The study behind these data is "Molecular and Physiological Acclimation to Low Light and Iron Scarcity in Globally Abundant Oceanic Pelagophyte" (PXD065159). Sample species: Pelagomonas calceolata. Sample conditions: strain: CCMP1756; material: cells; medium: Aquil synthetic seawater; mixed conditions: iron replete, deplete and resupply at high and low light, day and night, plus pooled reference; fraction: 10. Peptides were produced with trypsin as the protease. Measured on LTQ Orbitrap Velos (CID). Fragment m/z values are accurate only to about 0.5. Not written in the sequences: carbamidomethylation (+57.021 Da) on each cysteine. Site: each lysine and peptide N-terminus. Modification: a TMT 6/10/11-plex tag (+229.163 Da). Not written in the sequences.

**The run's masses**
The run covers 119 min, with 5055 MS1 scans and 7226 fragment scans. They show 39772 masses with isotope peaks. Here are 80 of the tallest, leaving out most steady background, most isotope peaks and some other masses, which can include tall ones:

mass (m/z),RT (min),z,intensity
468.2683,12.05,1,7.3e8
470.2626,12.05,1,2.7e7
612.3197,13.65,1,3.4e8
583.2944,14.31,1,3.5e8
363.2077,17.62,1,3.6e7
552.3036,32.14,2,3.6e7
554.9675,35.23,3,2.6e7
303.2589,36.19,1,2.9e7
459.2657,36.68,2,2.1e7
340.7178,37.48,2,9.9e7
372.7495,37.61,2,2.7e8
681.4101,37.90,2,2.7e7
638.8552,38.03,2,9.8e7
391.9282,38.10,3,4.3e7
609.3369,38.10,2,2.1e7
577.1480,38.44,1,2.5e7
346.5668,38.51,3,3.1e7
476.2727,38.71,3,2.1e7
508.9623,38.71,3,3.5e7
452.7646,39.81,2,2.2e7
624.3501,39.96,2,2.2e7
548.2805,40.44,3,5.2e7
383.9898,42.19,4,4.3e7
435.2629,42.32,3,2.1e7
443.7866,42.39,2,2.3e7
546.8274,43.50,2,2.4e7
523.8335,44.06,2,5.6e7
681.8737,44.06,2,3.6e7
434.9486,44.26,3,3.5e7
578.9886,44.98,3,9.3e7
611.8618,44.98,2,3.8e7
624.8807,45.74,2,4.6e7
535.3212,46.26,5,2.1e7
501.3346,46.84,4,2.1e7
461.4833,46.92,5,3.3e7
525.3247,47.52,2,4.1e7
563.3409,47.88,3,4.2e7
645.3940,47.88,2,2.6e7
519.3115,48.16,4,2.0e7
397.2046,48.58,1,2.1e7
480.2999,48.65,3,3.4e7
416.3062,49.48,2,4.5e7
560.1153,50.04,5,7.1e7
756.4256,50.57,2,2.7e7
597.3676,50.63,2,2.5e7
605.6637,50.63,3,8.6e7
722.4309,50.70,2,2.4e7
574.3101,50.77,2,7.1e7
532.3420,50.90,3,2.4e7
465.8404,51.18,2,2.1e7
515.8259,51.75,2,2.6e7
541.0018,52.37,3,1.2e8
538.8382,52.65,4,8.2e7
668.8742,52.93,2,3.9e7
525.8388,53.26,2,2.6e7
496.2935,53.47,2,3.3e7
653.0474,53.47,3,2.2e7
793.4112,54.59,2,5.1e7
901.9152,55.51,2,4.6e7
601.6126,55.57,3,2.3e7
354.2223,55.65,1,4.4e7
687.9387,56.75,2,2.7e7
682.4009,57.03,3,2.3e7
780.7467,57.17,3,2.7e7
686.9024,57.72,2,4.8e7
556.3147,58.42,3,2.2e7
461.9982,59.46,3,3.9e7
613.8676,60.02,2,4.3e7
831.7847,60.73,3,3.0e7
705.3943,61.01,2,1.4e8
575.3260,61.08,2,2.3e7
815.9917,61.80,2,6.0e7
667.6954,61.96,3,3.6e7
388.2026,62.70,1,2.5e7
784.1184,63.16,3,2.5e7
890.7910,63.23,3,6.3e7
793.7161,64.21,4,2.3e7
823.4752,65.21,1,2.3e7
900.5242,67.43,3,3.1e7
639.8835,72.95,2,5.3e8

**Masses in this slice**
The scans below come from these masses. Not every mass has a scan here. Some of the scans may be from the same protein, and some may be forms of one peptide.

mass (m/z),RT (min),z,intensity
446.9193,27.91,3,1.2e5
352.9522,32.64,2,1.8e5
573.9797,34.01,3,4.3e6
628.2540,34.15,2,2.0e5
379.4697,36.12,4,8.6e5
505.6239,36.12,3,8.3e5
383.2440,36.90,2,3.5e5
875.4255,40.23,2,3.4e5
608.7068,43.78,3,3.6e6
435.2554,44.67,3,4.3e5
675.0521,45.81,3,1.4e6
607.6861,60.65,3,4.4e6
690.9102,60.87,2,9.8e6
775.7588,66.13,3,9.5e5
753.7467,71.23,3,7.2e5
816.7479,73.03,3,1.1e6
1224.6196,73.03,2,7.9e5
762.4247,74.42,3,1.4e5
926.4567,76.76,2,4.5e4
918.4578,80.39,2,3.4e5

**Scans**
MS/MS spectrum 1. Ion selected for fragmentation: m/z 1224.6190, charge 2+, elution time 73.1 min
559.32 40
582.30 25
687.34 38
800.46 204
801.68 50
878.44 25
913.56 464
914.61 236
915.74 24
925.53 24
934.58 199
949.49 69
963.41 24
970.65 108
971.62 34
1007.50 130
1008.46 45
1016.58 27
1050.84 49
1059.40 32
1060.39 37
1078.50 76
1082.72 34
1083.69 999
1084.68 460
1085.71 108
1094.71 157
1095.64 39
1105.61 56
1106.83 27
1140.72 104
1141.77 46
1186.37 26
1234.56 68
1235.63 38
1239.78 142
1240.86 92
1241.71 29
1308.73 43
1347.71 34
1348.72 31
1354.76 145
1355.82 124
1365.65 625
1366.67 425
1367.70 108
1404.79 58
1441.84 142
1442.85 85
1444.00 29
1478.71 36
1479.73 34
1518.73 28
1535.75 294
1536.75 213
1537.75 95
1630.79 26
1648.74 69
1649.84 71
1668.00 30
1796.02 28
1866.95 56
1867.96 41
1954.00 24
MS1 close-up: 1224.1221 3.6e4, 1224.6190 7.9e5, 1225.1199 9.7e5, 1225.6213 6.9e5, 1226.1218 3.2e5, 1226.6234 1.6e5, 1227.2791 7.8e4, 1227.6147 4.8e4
Top candidate: VDDQIIGIGVDSPEQASYAEL
How sure: 99%
Source protein: phosphoglycerate dehydrogenase (PECAL_6P16330, A0A8J2WTA7)
Ion assignments:
- 582.30: y_5
- 1007.50: y_9
- 1094.71: y_10
- 1308.73: y_12
- 1365.65: y_13
- 1478.71: y_14
- 1535.75: y_15
- 1648.74: y_16
- 559.32: b_3
- 687.34: b_4
- 800.46: b_5
- 913.56: b_6
- 970.65: b_7
- 1083.69: b_8
- 1140.72: b_9
- 1239.78: b_10
- 1354.76: b_11
- 1441.84: b_12
- 1668.00: b_14
- 1796.02: b_15
- 1866.95: b_16
- 1954.00: b_17
- 1347.71: y_13-18
- 1518.73: y_15-17
- 1630.79: y_16-18
- 914.61: b_6 M+1
- 971.62: b_7 M+1
- 1008.46: y_9 M+1
- 1084.68: b_8 M+1
- 1095.64: y_10 M+1
- 1141.77: b_9 M+1
- 1240.86: b_10 M+1
- 1355.82: b_11 M+1
- 1366.67: y_13 M+1
- 1442.85: b_12 M+1
- 1479.73: y_14 M+1
- 1536.75: y_15 M+1
- 1867.96: b_16 M+1

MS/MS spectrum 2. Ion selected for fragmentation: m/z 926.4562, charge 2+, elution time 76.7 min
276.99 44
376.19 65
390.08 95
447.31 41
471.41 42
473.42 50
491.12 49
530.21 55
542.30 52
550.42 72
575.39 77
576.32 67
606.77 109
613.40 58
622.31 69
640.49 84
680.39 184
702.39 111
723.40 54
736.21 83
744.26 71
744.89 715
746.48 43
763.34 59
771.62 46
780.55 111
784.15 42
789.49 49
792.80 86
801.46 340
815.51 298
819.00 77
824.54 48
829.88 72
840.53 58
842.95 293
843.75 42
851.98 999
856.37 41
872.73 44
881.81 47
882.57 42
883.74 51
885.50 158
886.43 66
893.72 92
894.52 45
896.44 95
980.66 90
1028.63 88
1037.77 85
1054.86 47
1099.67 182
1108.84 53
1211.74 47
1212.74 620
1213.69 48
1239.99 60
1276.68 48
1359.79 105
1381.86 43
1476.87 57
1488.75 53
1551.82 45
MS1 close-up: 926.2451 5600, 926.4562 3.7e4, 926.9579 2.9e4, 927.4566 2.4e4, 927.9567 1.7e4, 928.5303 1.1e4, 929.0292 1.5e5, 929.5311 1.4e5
Top candidate: ANDGDIVNAIM(ox)ELTM
How sure: 99%
Source protein: NAC-A/B domain-containing protein (PCAL00307_LOCUS13671, A0A7S3ZZ93)
Ion assignments:
- 640.49: y_5
- 824.54: y_7
- 1037.77: y_9
- 1551.82: y_14
- 702.39: b_5
- 815.51: b_6
- 1028.63: b_8
- 1099.67: b_9
- 1212.74: b_10
- 1359.79: b_11
- 1488.75: b_12
- 622.31: y_5-18
- 896.44: b_7-18
- 1213.69: b_10 M+1

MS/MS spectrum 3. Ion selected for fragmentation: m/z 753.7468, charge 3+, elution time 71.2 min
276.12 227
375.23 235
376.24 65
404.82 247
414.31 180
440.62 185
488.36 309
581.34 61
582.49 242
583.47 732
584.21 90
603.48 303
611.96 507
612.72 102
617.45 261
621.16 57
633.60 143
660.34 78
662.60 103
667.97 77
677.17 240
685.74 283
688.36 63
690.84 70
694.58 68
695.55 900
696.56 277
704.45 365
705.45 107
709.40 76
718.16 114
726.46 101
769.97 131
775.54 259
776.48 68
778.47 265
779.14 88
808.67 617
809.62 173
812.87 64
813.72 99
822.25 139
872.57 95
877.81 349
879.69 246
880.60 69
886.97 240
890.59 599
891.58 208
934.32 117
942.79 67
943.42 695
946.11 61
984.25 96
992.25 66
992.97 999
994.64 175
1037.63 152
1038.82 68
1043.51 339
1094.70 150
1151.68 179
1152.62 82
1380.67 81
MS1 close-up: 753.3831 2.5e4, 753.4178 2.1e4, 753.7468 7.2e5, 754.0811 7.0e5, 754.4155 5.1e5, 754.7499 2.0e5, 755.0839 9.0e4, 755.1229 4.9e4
Top candidate: ALPAIIADNGGFDASELVTR
How sure: 99%
Source protein: CCT-beta (PECAL_2P28440, A0A8J2SFG9)
Ion assignments:
- 276.12: y_2
- 375.23: y_3
- 488.36: y_4
- 617.45: y_5
- 704.45: y_6
- 775.54: y_7
- 890.59: y_8
- 1037.63: y_9
- 1094.70: y_10
- 1151.68: y_11
- 633.60: y_12(2+)
- 1380.67: y_13
- 690.84: y_13(2+)
- 726.46: y_14(2+)
- 414.31: b_2
- 582.49: b_4
- 695.55: b_5
- 808.67: b_6
- 404.82: b_6(2+)
- 879.69: b_7
- 440.62: b_7(2+)
- 994.64: b_8
- 583.47: b_10(2+)
- 611.96: b_11(2+)
- 685.74: b_12(2+)
- 778.47: b_14(2+)
- 822.25: b_15(2+)
- 943.42: b_17(2+)
- 992.97: b_18(2+)
- 1043.51: b_19(2+)
- 872.57: y_8-18
- 812.87: b_15-18(2+)
- 877.81: b_16-18(2+)
- 934.32: b_17-18(2+)
- 376.24: y_3 M+1
- 696.56: b_5 M+1
- 705.45: y_6 M+1
- 776.48: y_7 M+1
- 809.62: b_6 M+1
- 880.60: b_7 M+1
- 891.58: y_8 M+1
- 1038.82: y_9 M+1
- 1152.62: y_11 M+1

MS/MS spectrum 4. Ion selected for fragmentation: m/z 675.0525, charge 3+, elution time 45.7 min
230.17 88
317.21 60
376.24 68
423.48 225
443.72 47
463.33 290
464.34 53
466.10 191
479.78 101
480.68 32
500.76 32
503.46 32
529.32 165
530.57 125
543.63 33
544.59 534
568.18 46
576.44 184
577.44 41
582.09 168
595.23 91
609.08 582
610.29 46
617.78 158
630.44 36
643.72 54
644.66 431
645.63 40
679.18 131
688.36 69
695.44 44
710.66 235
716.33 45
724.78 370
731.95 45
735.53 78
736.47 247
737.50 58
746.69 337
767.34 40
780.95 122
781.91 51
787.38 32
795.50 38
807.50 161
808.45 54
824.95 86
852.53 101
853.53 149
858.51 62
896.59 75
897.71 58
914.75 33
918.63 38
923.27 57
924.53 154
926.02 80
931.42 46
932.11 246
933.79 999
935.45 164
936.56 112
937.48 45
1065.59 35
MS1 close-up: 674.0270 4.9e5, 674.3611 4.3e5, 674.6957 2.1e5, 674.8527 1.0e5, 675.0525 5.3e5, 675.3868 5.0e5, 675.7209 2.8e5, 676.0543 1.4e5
Top candidate: SKGNIEEACLSK
How sure: 99%
Source protein: Serine aminopeptidase S33 domain-containing protein (PCAL00307_LOCUS389, A0A7S4E1S8)
Ion assignments:
- 376.24: y_1
- 463.33: y_2
- 576.44: y_3
- 736.47: y_4
- 807.50: y_5
- 1065.59: y_7
- 317.21: b_1
- 423.48: b_4(2+)
- 479.78: b_5(2+)
- 544.59: b_6(2+)
- 609.08: b_7(2+)
- 644.66: b_8(2+)
- 724.78: b_9(2+)
- 780.95: b_10(2+)
- 464.34: y_2 M+1
- 577.44: y_3 M+1
- 737.50: y_4 M+1
- 808.45: y_5 M+1

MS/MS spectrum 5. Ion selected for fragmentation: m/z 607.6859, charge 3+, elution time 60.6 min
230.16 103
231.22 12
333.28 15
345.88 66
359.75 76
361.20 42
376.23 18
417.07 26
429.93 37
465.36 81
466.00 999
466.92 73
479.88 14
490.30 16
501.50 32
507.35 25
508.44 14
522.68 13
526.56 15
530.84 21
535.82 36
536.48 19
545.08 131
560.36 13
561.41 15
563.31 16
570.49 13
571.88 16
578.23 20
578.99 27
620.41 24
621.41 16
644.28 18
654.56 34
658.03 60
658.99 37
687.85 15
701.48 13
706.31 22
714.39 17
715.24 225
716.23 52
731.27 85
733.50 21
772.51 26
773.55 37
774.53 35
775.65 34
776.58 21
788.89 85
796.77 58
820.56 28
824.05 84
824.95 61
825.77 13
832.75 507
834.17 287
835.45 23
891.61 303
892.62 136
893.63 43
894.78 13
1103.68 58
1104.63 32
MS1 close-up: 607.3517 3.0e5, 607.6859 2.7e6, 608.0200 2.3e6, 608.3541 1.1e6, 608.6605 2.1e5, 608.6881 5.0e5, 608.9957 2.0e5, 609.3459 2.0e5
Top candidate: MKPDASLLNFAR
How sure: 99%
Source protein: phosphoglycerate dehydrogenase (PECAL_6P16330, A0A8J2WTA7)
Ion assignments:
- 507.35: y_4
- 620.41: y_5
- 733.50: y_6
- 820.56: y_7
- 891.61: y_8
- 1103.68: y_10
- 731.27: y_11(2+)
- 361.20: b_1
- 466.00: b_4(2+)
- 501.50: b_5(2+)
- 545.08: b_6(2+)
- 658.03: b_8(2+)
- 715.24: b_9(2+)
- 788.89: b_10(2+)
- 824.05: b_11(2+)
- 892.62: y_8 M+1
- 1104.63: y_10 M+1

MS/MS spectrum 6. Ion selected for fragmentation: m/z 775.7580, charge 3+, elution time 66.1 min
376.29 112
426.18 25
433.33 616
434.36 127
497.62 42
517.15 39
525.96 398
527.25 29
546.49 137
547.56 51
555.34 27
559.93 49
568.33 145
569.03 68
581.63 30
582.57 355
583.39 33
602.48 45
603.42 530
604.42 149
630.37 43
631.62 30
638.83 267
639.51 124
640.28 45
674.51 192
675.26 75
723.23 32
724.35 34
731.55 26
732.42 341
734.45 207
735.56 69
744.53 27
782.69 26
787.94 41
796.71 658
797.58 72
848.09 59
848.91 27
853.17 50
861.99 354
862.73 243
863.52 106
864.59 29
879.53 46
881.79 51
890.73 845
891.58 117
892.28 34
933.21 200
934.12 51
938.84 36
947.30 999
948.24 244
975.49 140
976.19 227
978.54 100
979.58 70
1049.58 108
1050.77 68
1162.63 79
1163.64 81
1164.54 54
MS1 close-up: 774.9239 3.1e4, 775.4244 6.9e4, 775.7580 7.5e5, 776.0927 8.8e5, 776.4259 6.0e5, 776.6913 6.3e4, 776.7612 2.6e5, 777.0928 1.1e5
Top candidate: LHDNGINGILADEMGLGK
How sure: 99%
Source protein: Uncharacterized protein (PECAL_6P03260, A0A8J2SZN3)
Ion assignments:
- 376.29: y_1
- 433.33: y_2
- 546.49: y_3
- 603.42: y_4
- 734.45: y_5
- 863.52: y_6
- 978.54: y_7
- 1049.58: y_8
- 1162.63: y_9
- 879.53: b_6
- 525.96: b_8(2+)
- 1163.64: b_9
- 582.57: b_9(2+)
- 674.51: b_11(2+)
- 796.71: b_13(2+)
- 861.99: b_14(2+)
- 890.73: b_15(2+)
- 947.30: b_16(2+)
- 638.83: b_10(2+) or y_10(2+)
- 975.49: b_17(2+) or b_7-18
- 434.36: y_2 M+1
- 547.56: y_3 M+1
- 604.42: y_4 M+1
- 735.56: y_5 M+1
- 864.59: y_6 M+1
- 979.58: y_7 M+1
- 1050.77: y_8 M+1
- 1164.54: b_9 M+1

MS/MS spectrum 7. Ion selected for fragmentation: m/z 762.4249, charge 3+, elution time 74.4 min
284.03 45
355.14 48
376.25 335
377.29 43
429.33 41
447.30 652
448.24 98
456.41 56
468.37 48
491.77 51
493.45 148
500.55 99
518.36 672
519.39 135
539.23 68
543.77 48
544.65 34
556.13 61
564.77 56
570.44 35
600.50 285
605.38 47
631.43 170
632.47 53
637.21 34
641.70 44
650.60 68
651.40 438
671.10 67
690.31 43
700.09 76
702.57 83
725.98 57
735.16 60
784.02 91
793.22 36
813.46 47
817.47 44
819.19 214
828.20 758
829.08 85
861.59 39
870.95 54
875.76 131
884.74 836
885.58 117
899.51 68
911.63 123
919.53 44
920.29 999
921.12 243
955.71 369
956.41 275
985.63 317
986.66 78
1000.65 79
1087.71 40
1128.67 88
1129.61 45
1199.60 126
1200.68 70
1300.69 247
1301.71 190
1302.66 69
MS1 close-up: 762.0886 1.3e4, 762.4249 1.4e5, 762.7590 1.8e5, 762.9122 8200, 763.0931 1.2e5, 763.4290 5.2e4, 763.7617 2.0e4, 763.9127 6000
Top candidate: FLDFFTQATPADAIAAK
How sure: 99%
Source protein: Thioredoxin domain-containing protein (PECAL_1P24000, A0A8J2WUE4)
Ion assignments:
- 376.25: y_1
- 447.30: y_2
- 518.36: y_3
- 631.43: y_4
- 702.57: y_5
- 817.47: y_6
- 985.63: y_8
- 493.45: y_8(2+)
- 543.77: y_9(2+)
- 605.38: b_3
- 899.51: b_5
- 1000.65: b_6
- 1128.67: b_7
- 1199.60: b_8
- 600.50: b_8(2+)
- 1300.69: b_9
- 828.20: b_13(2+)
- 884.74: b_14(2+)
- 920.29: b_15(2+)
- 955.71: b_16(2+)
- 429.33: y_2-18
- 570.44: y_10-18(2+)
- 690.31: b_10-18(2+)
- 725.98: b_11-18(2+)
- 819.19: b_13-18(2+)
- 448.24: y_2 M+1
- 519.39: y_3 M+1
- 632.47: y_4 M+1
- 986.66: y_8 M+1
- 1129.61: b_7 M+1
- 1200.68: b_8 M+1
- 1301.71: b_9 M+1

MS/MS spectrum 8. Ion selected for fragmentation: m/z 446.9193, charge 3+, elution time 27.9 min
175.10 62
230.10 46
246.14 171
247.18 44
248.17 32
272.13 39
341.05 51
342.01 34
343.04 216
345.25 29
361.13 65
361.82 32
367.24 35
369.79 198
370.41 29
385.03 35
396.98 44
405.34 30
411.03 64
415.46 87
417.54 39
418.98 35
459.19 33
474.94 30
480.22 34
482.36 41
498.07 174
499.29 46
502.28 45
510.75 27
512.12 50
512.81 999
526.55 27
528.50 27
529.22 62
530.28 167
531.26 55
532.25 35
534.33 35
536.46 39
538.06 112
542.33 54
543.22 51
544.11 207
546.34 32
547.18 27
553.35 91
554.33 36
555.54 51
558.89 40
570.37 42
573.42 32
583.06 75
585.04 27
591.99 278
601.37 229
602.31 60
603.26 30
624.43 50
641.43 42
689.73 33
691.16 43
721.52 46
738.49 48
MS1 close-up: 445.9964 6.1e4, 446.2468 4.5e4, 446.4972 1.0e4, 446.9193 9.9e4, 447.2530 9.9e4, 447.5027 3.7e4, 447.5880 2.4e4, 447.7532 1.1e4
Top candidate: DGGAAPAAARPR
How sure: 99%
Source protein: RNA helicase (PECAL_2P18650, A0A8J2SBW0)
Ion assignments:
- 175.10: y_1
- 272.13: y_2
- 570.37: y_5
- 641.43: y_6
- 738.49: y_7
- 369.79: y_7(2+)
- 498.07: y_11(2+)
- 345.25: b_1
- 459.19: b_3
- 530.28: b_4
- 601.37: b_5
- 553.35: y_5-17
- 531.26: b_4 M+1
- 554.33: y_5-17 M+1
- 602.31: b_5 M+1

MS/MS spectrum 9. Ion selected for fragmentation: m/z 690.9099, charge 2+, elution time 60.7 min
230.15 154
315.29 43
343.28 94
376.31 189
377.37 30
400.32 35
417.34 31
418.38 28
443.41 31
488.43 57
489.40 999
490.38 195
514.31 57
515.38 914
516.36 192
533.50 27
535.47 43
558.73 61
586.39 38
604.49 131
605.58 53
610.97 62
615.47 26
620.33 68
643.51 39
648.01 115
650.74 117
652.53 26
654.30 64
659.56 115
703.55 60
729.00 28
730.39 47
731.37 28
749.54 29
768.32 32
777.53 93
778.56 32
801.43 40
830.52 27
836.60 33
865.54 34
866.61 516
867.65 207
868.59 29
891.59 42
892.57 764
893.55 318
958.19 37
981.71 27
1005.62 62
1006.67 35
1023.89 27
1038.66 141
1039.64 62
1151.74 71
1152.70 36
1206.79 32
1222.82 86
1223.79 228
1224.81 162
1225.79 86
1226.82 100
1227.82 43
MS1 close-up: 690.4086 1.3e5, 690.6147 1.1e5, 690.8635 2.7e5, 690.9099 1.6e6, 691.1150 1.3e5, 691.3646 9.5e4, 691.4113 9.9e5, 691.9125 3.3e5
Top candidate: LGDYVDIK
How sure: 99%
Source protein: 60S ribosomal protein L21 (PCAL00307_LOCUS3491, A0A6U1KHN8)
Ion assignments:
- 376.31: y_1
- 489.40: y_2
- 604.49: y_3
- 703.55: y_4
- 866.61: y_5
- 981.71: y_6
- 1038.66: y_7
- 343.28: b_1
- 400.32: b_2
- 515.38: b_3
- 777.53: b_5
- 892.57: b_6
- 1005.62: b_7
- 586.39: y_3-18
- 315.29: a_1
- 749.54: a_5
- 377.37: y_1 M+1
- 490.38: y_2 M+1
- 516.36: b_3 M+1
- 605.58: y_3 M+1
- 778.56: b_5 M+1
- 867.65: y_5 M+1
- 893.55: b_6 M+1
- 1006.67: b_7 M+1
- 1039.64: y_7 M+1

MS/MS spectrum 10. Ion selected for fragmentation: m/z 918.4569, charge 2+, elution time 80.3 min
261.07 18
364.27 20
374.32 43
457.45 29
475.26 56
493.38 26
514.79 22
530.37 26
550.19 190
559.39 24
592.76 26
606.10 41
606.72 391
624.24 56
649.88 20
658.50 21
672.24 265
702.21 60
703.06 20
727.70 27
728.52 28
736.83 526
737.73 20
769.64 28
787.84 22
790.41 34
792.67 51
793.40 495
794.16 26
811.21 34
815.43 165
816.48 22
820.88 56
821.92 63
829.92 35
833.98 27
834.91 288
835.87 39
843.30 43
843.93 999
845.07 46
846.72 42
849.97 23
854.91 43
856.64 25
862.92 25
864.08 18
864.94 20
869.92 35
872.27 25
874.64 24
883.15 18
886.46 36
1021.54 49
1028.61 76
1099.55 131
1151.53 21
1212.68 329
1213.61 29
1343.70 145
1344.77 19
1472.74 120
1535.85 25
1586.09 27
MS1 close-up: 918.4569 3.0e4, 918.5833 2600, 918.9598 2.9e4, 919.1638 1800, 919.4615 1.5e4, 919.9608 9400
Against scan 2, this peptide measures about 16.00 Da lighter. Shared peaks include that scan's b_5, b_6, b_8, b_9 and b_10. Moved by the same mass: scan 2's b_11 to 1343.70, b_12 to 1472.74, y_5 to 624.24, y_9 to 1021.54, y_14 to 1535.85.
Top candidate: ANDGDIVNAIMELTM
How sure: 99%
Source protein: NAC-A/B domain-containing protein (PCAL00307_LOCUS13671, A0A7S3ZZ93)
Ion assignments:
- 364.27: y_3
- 493.38: y_4
- 624.24: y_5
- 1021.54: y_9
- 1535.85: y_14
- 530.37: b_3
- 702.21: b_5
- 815.43: b_6
- 1028.61: b_8
- 1099.55: b_9
- 1212.68: b_10
- 1343.70: b_11
- 1472.74: b_12
- 475.26: y_4-18
- 790.41: y_7-18
- 559.39: a_4
- 886.46: a_7
- 703.06: b_5 M+1
- 816.48: b_6 M+1
- 1213.61: b_10 M+1
- 1344.77: b_11 M+1

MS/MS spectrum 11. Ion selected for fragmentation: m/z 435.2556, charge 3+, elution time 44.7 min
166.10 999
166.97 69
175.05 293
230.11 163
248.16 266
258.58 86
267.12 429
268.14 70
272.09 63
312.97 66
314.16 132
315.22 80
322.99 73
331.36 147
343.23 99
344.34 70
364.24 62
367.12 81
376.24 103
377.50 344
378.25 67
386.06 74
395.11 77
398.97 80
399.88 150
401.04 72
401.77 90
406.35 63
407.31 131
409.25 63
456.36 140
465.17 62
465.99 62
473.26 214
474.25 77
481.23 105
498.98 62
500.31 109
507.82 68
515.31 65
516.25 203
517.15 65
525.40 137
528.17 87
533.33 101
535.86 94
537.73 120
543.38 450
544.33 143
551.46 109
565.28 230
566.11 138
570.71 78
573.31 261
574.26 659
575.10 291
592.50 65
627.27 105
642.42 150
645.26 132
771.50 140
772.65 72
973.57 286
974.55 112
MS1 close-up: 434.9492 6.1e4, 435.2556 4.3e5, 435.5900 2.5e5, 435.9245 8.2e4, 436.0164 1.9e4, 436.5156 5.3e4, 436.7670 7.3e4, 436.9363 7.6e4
Top candidate: LLSVESDRR
How sure: 99%
Source protein: SET domain-containing protein (PECAL_4P08440, A0A8J2SJU3)
Ion assignments:
- 175.05: y_1
- 331.36: y_2
- 166.10: y_2(2+)
- 533.33: y_4
- 267.12: y_4(2+)
- 481.23: y_8(2+)
- 343.23: b_1
- 456.36: b_2
- 543.38: b_3
- 642.42: b_4
- 771.50: b_5
- 973.57: b_7
- 565.28: b_8(2+)
- 516.25: y_4-17
- 645.26: y_5-17
- 525.40: b_3-18
- 377.50: b_5-18(2+)
- 517.15: y_4-17 M+1
- 544.33: b_3 M+1
- 772.65: b_5 M+1
- 974.55: b_7 M+1

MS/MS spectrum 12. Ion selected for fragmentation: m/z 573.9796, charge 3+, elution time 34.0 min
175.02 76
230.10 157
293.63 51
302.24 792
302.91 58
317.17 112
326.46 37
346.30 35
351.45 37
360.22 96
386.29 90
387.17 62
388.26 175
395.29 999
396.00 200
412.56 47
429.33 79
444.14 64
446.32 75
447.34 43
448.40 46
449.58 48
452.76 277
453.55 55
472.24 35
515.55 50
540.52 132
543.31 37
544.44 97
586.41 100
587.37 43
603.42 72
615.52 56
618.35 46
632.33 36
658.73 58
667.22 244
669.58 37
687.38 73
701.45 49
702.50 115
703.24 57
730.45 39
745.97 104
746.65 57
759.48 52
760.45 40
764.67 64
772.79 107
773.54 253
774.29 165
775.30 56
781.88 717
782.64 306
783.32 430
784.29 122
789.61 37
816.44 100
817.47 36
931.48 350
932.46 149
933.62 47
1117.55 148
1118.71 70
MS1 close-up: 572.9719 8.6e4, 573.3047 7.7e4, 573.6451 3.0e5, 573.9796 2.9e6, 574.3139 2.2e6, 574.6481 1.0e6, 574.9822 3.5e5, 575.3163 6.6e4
Top candidate: SAPTTEDADAKR
How sure: 99%
Source protein: Uncharacterized protein (PECAL_6P03260, A0A8J2SZN3)
Ion assignments:
- 603.42: y_3
- 789.61: y_5
- 395.29: y_5(2+)
- 452.76: y_6(2+)
- 618.35: y_9(2+)
- 667.22: y_10(2+)
- 702.50: y_11(2+)
- 317.17: b_1
- 388.26: b_2
- 687.38: b_5
- 816.44: b_6
- 931.48: b_7
- 1117.55: b_9
- 773.54: b_11(2+)
- 701.45: y_4-17
- 360.22: a_2
- 302.24: y_6(3+) or y_3(2+)
- 586.41: b_4 or y_3-17
- 817.47: b_6 M+1
- 932.46: b_7 M+1
- 1118.71: b_9 M+1

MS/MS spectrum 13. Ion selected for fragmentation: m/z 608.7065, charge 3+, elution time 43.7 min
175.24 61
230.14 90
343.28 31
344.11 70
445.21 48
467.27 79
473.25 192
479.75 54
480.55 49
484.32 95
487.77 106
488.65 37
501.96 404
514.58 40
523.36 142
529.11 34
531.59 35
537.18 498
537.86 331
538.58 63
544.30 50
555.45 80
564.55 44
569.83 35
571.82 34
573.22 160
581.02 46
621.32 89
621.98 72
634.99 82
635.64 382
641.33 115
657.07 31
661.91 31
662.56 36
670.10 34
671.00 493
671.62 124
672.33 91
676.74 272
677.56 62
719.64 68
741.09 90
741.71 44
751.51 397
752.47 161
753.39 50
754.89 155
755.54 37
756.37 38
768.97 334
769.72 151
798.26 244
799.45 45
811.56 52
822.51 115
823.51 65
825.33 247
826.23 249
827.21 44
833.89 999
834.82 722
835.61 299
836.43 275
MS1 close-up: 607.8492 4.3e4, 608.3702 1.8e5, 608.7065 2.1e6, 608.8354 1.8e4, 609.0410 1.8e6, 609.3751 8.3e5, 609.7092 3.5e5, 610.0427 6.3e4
Top candidate: NEATKAPVAPVIR
How sure: 99%
Source protein: Uncharacterized protein (PECAL_6P03260, A0A8J2SZN3)
Ion assignments:
- 175.24: y_1
- 484.32: y_4
- 555.45: y_5
- 751.51: y_7
- 822.51: y_8
- 641.33: y_10(2+)
- 676.74: y_11(2+)
- 741.09: y_12(2+)
- 344.11: b_1
- 473.25: b_2
- 544.30: b_3
- 501.96: b_5(2+)
- 537.18: b_6(2+)
- 635.64: b_8(2+)
- 671.00: b_9(2+)
- 719.64: b_10(2+)
- 768.97: b_11(2+)
- 825.33: b_12(2+)
- 467.27: y_4-17
- 445.21: a_2
- 752.47: y_7 M+1
- 823.51: y_8 M+1

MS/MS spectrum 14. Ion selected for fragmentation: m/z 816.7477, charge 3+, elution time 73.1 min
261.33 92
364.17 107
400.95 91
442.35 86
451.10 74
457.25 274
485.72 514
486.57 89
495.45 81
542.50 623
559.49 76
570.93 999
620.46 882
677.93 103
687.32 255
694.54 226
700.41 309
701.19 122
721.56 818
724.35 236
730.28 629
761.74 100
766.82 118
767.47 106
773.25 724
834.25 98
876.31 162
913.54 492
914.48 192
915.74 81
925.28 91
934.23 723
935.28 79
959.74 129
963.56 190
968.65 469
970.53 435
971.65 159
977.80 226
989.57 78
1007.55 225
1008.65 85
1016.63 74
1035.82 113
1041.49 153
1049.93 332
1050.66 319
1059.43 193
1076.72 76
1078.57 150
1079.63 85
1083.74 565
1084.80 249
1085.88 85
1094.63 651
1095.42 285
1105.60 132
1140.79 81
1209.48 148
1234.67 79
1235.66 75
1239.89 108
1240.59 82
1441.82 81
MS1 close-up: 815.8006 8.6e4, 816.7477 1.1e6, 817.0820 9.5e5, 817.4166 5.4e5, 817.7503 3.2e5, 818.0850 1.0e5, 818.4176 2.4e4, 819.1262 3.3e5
Same neutral mass as scan 1, in a different charge state and at about the same time. Shared peaks include scan 1's b_4, b_6, b_7, b_8, b_9, b_10, b_12 and y_9.
Top candidate: VDDQIIGIGVDSPEQASYAEL
How sure: 99%
Source protein: phosphoglycerate dehydrogenase (PECAL_6P16330, A0A8J2WTA7)
Ion assignments:
- 261.33: y_2
- 495.45: y_4
- 1007.55: y_9
- 1209.48: y_11
- 559.49: b_3
- 687.32: b_4
- 400.95: b_5(2+)
- 913.54: b_6
- 970.53: b_7
- 1083.74: b_8
- 542.50: b_8(2+)
- 1140.79: b_9
- 570.93: b_9(2+)
- 1239.89: b_10
- 620.46: b_10(2+)
- 677.93: b_11(2+)
- 1441.82: b_12
- 721.56: b_12(2+)
- 934.23: b_16(2+)
- 977.80: b_17(2+)
- 1059.43: b_18(2+)
- 989.57: y_9-18
- 1076.72: y_10-18
- 925.28: b_16-18(2+)
- 968.65: b_17-18(2+)
- 1049.93: b_18-18(2+)
- 1094.63: y_10 or b_19(2+)
- 914.48: b_6 M+1
- 971.65: b_7 M+1
- 1008.65: y_9 M+1
- 1084.80: b_8 M+1

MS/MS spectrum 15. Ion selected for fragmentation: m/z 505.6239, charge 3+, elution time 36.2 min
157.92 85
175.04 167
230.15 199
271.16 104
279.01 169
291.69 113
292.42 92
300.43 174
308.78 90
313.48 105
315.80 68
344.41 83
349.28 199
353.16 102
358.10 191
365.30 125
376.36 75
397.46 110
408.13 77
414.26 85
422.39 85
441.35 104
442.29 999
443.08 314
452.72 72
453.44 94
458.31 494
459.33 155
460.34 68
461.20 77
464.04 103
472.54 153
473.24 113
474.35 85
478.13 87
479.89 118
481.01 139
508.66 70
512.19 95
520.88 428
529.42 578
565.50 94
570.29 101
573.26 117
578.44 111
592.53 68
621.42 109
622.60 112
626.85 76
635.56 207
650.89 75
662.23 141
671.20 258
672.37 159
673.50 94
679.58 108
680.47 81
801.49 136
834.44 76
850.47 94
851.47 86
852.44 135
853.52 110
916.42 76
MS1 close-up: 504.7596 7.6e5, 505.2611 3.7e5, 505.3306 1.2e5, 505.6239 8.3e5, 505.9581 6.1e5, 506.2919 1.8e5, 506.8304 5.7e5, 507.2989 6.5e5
Top candidate: RGRDEVDVIAR
How sure: 98%
Source protein: Uncharacterized protein (PECAL_6P03260, A0A8J2SZN3)
Ion assignments:
- 175.04: y_1
- 458.31: y_4
- 573.26: y_5
- 801.49: y_7
- 916.42: y_8
- 565.50: y_10(2+)
- 422.39: b_5(2+)
- 529.42: b_7(2+)
- 635.56: b_9(2+)
- 459.33: y_4 M+1

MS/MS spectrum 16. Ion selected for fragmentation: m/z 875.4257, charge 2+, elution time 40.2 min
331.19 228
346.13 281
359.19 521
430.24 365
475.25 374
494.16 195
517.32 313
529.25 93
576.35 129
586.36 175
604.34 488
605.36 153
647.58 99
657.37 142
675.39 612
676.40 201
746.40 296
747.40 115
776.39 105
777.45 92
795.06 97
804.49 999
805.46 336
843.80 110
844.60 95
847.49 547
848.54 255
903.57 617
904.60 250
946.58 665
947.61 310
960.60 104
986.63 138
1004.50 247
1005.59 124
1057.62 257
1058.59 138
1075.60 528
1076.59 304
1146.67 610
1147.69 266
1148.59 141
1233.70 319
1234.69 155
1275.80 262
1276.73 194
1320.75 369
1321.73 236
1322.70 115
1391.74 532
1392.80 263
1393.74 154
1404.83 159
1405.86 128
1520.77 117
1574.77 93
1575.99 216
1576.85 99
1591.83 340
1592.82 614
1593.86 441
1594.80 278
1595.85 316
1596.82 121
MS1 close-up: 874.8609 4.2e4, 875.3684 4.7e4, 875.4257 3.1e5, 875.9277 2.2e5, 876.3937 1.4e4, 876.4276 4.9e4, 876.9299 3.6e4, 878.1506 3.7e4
Top candidate: EASSAEVTAAEENGR
How sure: 99%
Source protein: Methionine synthase reductase (PECAL_2P11490, A0A8J2WH03)
Ion assignments:
- 346.13: y_3
- 475.25: y_4
- 604.34: y_5
- 746.40: y_7
- 847.49: y_8
- 946.58: y_9
- 1075.60: y_10
- 1233.70: y_12
- 1320.75: y_13
- 1391.74: y_14
- 359.19: b_1
- 430.24: b_2
- 517.32: b_3
- 804.49: b_6
- 903.57: b_7
- 1004.50: b_8
- 1275.80: b_11
- 1404.83: b_12
- 986.63: b_8-18
- 331.19: a_1
- 576.35: a_4
- 776.39: a_6
- 586.36: b_4-18 or y_5-18
- 657.37: y_6-18 or b_5-18
- 675.39: y_6 or b_5
- 1057.62: b_9-18 or y_10-18
- 1146.67: y_11 or b_10
- 605.36: y_5 M+1
- 747.40: y_7 M+1
- 805.46: b_6 M+1
- 848.54: y_8 M+1
- 904.60: b_7 M+1
- 947.61: y_9 M+1
- 1005.59: b_8 M+1
- 1076.59: y_10 M+1
- 1234.69: y_12 M+1
- 1276.73: b_11 M+1
- 1321.73: y_13 M+1
- 1392.80: y_14 M+1
- 1405.86: b_12 M+1

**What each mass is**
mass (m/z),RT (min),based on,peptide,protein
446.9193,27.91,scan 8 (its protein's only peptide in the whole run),DGGAAPAAARPR,RNA helicase (A0A8J2SBW0) (rests on one peptide)
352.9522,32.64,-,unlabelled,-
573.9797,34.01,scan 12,SAPTTEDADAKR,Uncharacterized protein (A0A8J2SZN3)
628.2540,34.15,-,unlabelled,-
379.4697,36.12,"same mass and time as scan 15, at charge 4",RGRDEVDVIAR,Uncharacterized protein (A0A8J2SZN3)
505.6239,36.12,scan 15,RGRDEVDVIAR,Uncharacterized protein (A0A8J2SZN3)
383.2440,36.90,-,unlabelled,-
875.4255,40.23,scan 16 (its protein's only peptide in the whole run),EASSAEVTAAEENGR,Methionine synthase reductase (A0A8J2WH03) (rests on one peptide)
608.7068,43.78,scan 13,NEATKAPVAPVIR,Uncharacterized protein (A0A8J2SZN3)
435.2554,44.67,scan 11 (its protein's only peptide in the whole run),LLSVESDRR,SET domain-containing protein (A0A8J2SJU3) (rests on one peptide)
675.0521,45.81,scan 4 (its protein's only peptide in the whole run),SKGNIEEACLSK,Serine aminopeptidase S33 domain-containing protein (A0A7S4E1S8) (rests on one peptide)
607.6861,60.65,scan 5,MKPDASLLNFAR,phosphoglycerate dehydrogenase (A0A8J2WTA7)
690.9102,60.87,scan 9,LGDYVDIK,60S ribosomal protein L21 (A0A6U1KHN8)
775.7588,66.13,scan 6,LHDNGINGILADEMGLGK,Uncharacterized protein (A0A8J2SZN3)
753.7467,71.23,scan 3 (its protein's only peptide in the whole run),ALPAIIADNGGFDASELVTR,CCT-beta (A0A8J2SFG9) (rests on one peptide)
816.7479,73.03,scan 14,VDDQIIGIGVDSPEQASYAEL,phosphoglycerate dehydrogenase (A0A8J2WTA7)
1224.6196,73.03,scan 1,VDDQIIGIGVDSPEQASYAEL,phosphoglycerate dehydrogenase (A0A8J2WTA7)
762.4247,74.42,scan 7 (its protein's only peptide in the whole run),FLDFFTQATPADAIAAK,Thioredoxin domain-containing protein (A0A8J2WUE4) (rests on one peptide)
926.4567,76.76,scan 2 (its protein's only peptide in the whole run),ANDGDIVNAIM(ox)ELTM,NAC-A/B domain-containing protein (A0A7S3ZZ93) (rests on one peptide)
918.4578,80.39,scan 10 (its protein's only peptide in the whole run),ANDGDIVNAIMELTM,NAC-A/B domain-containing protein (A0A7S3ZZ93) (rests on one peptide)

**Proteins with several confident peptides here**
- Scans 1, 5 and 14: 2 peptides of phosphoglycerate dehydrogenase (PECAL_6P16330, A0A8J2WTA7). These scans cover residues 242-253 and 441-461 of its 461 residues.
- Scans 6, 12, 13 and 15: 4 peptides of Uncharacterized protein (PECAL_6P03260, A0A8J2SZN3). These scans cover residues 58-70, 193-210, 893-903 and 1077-1088 of its 1100 residues.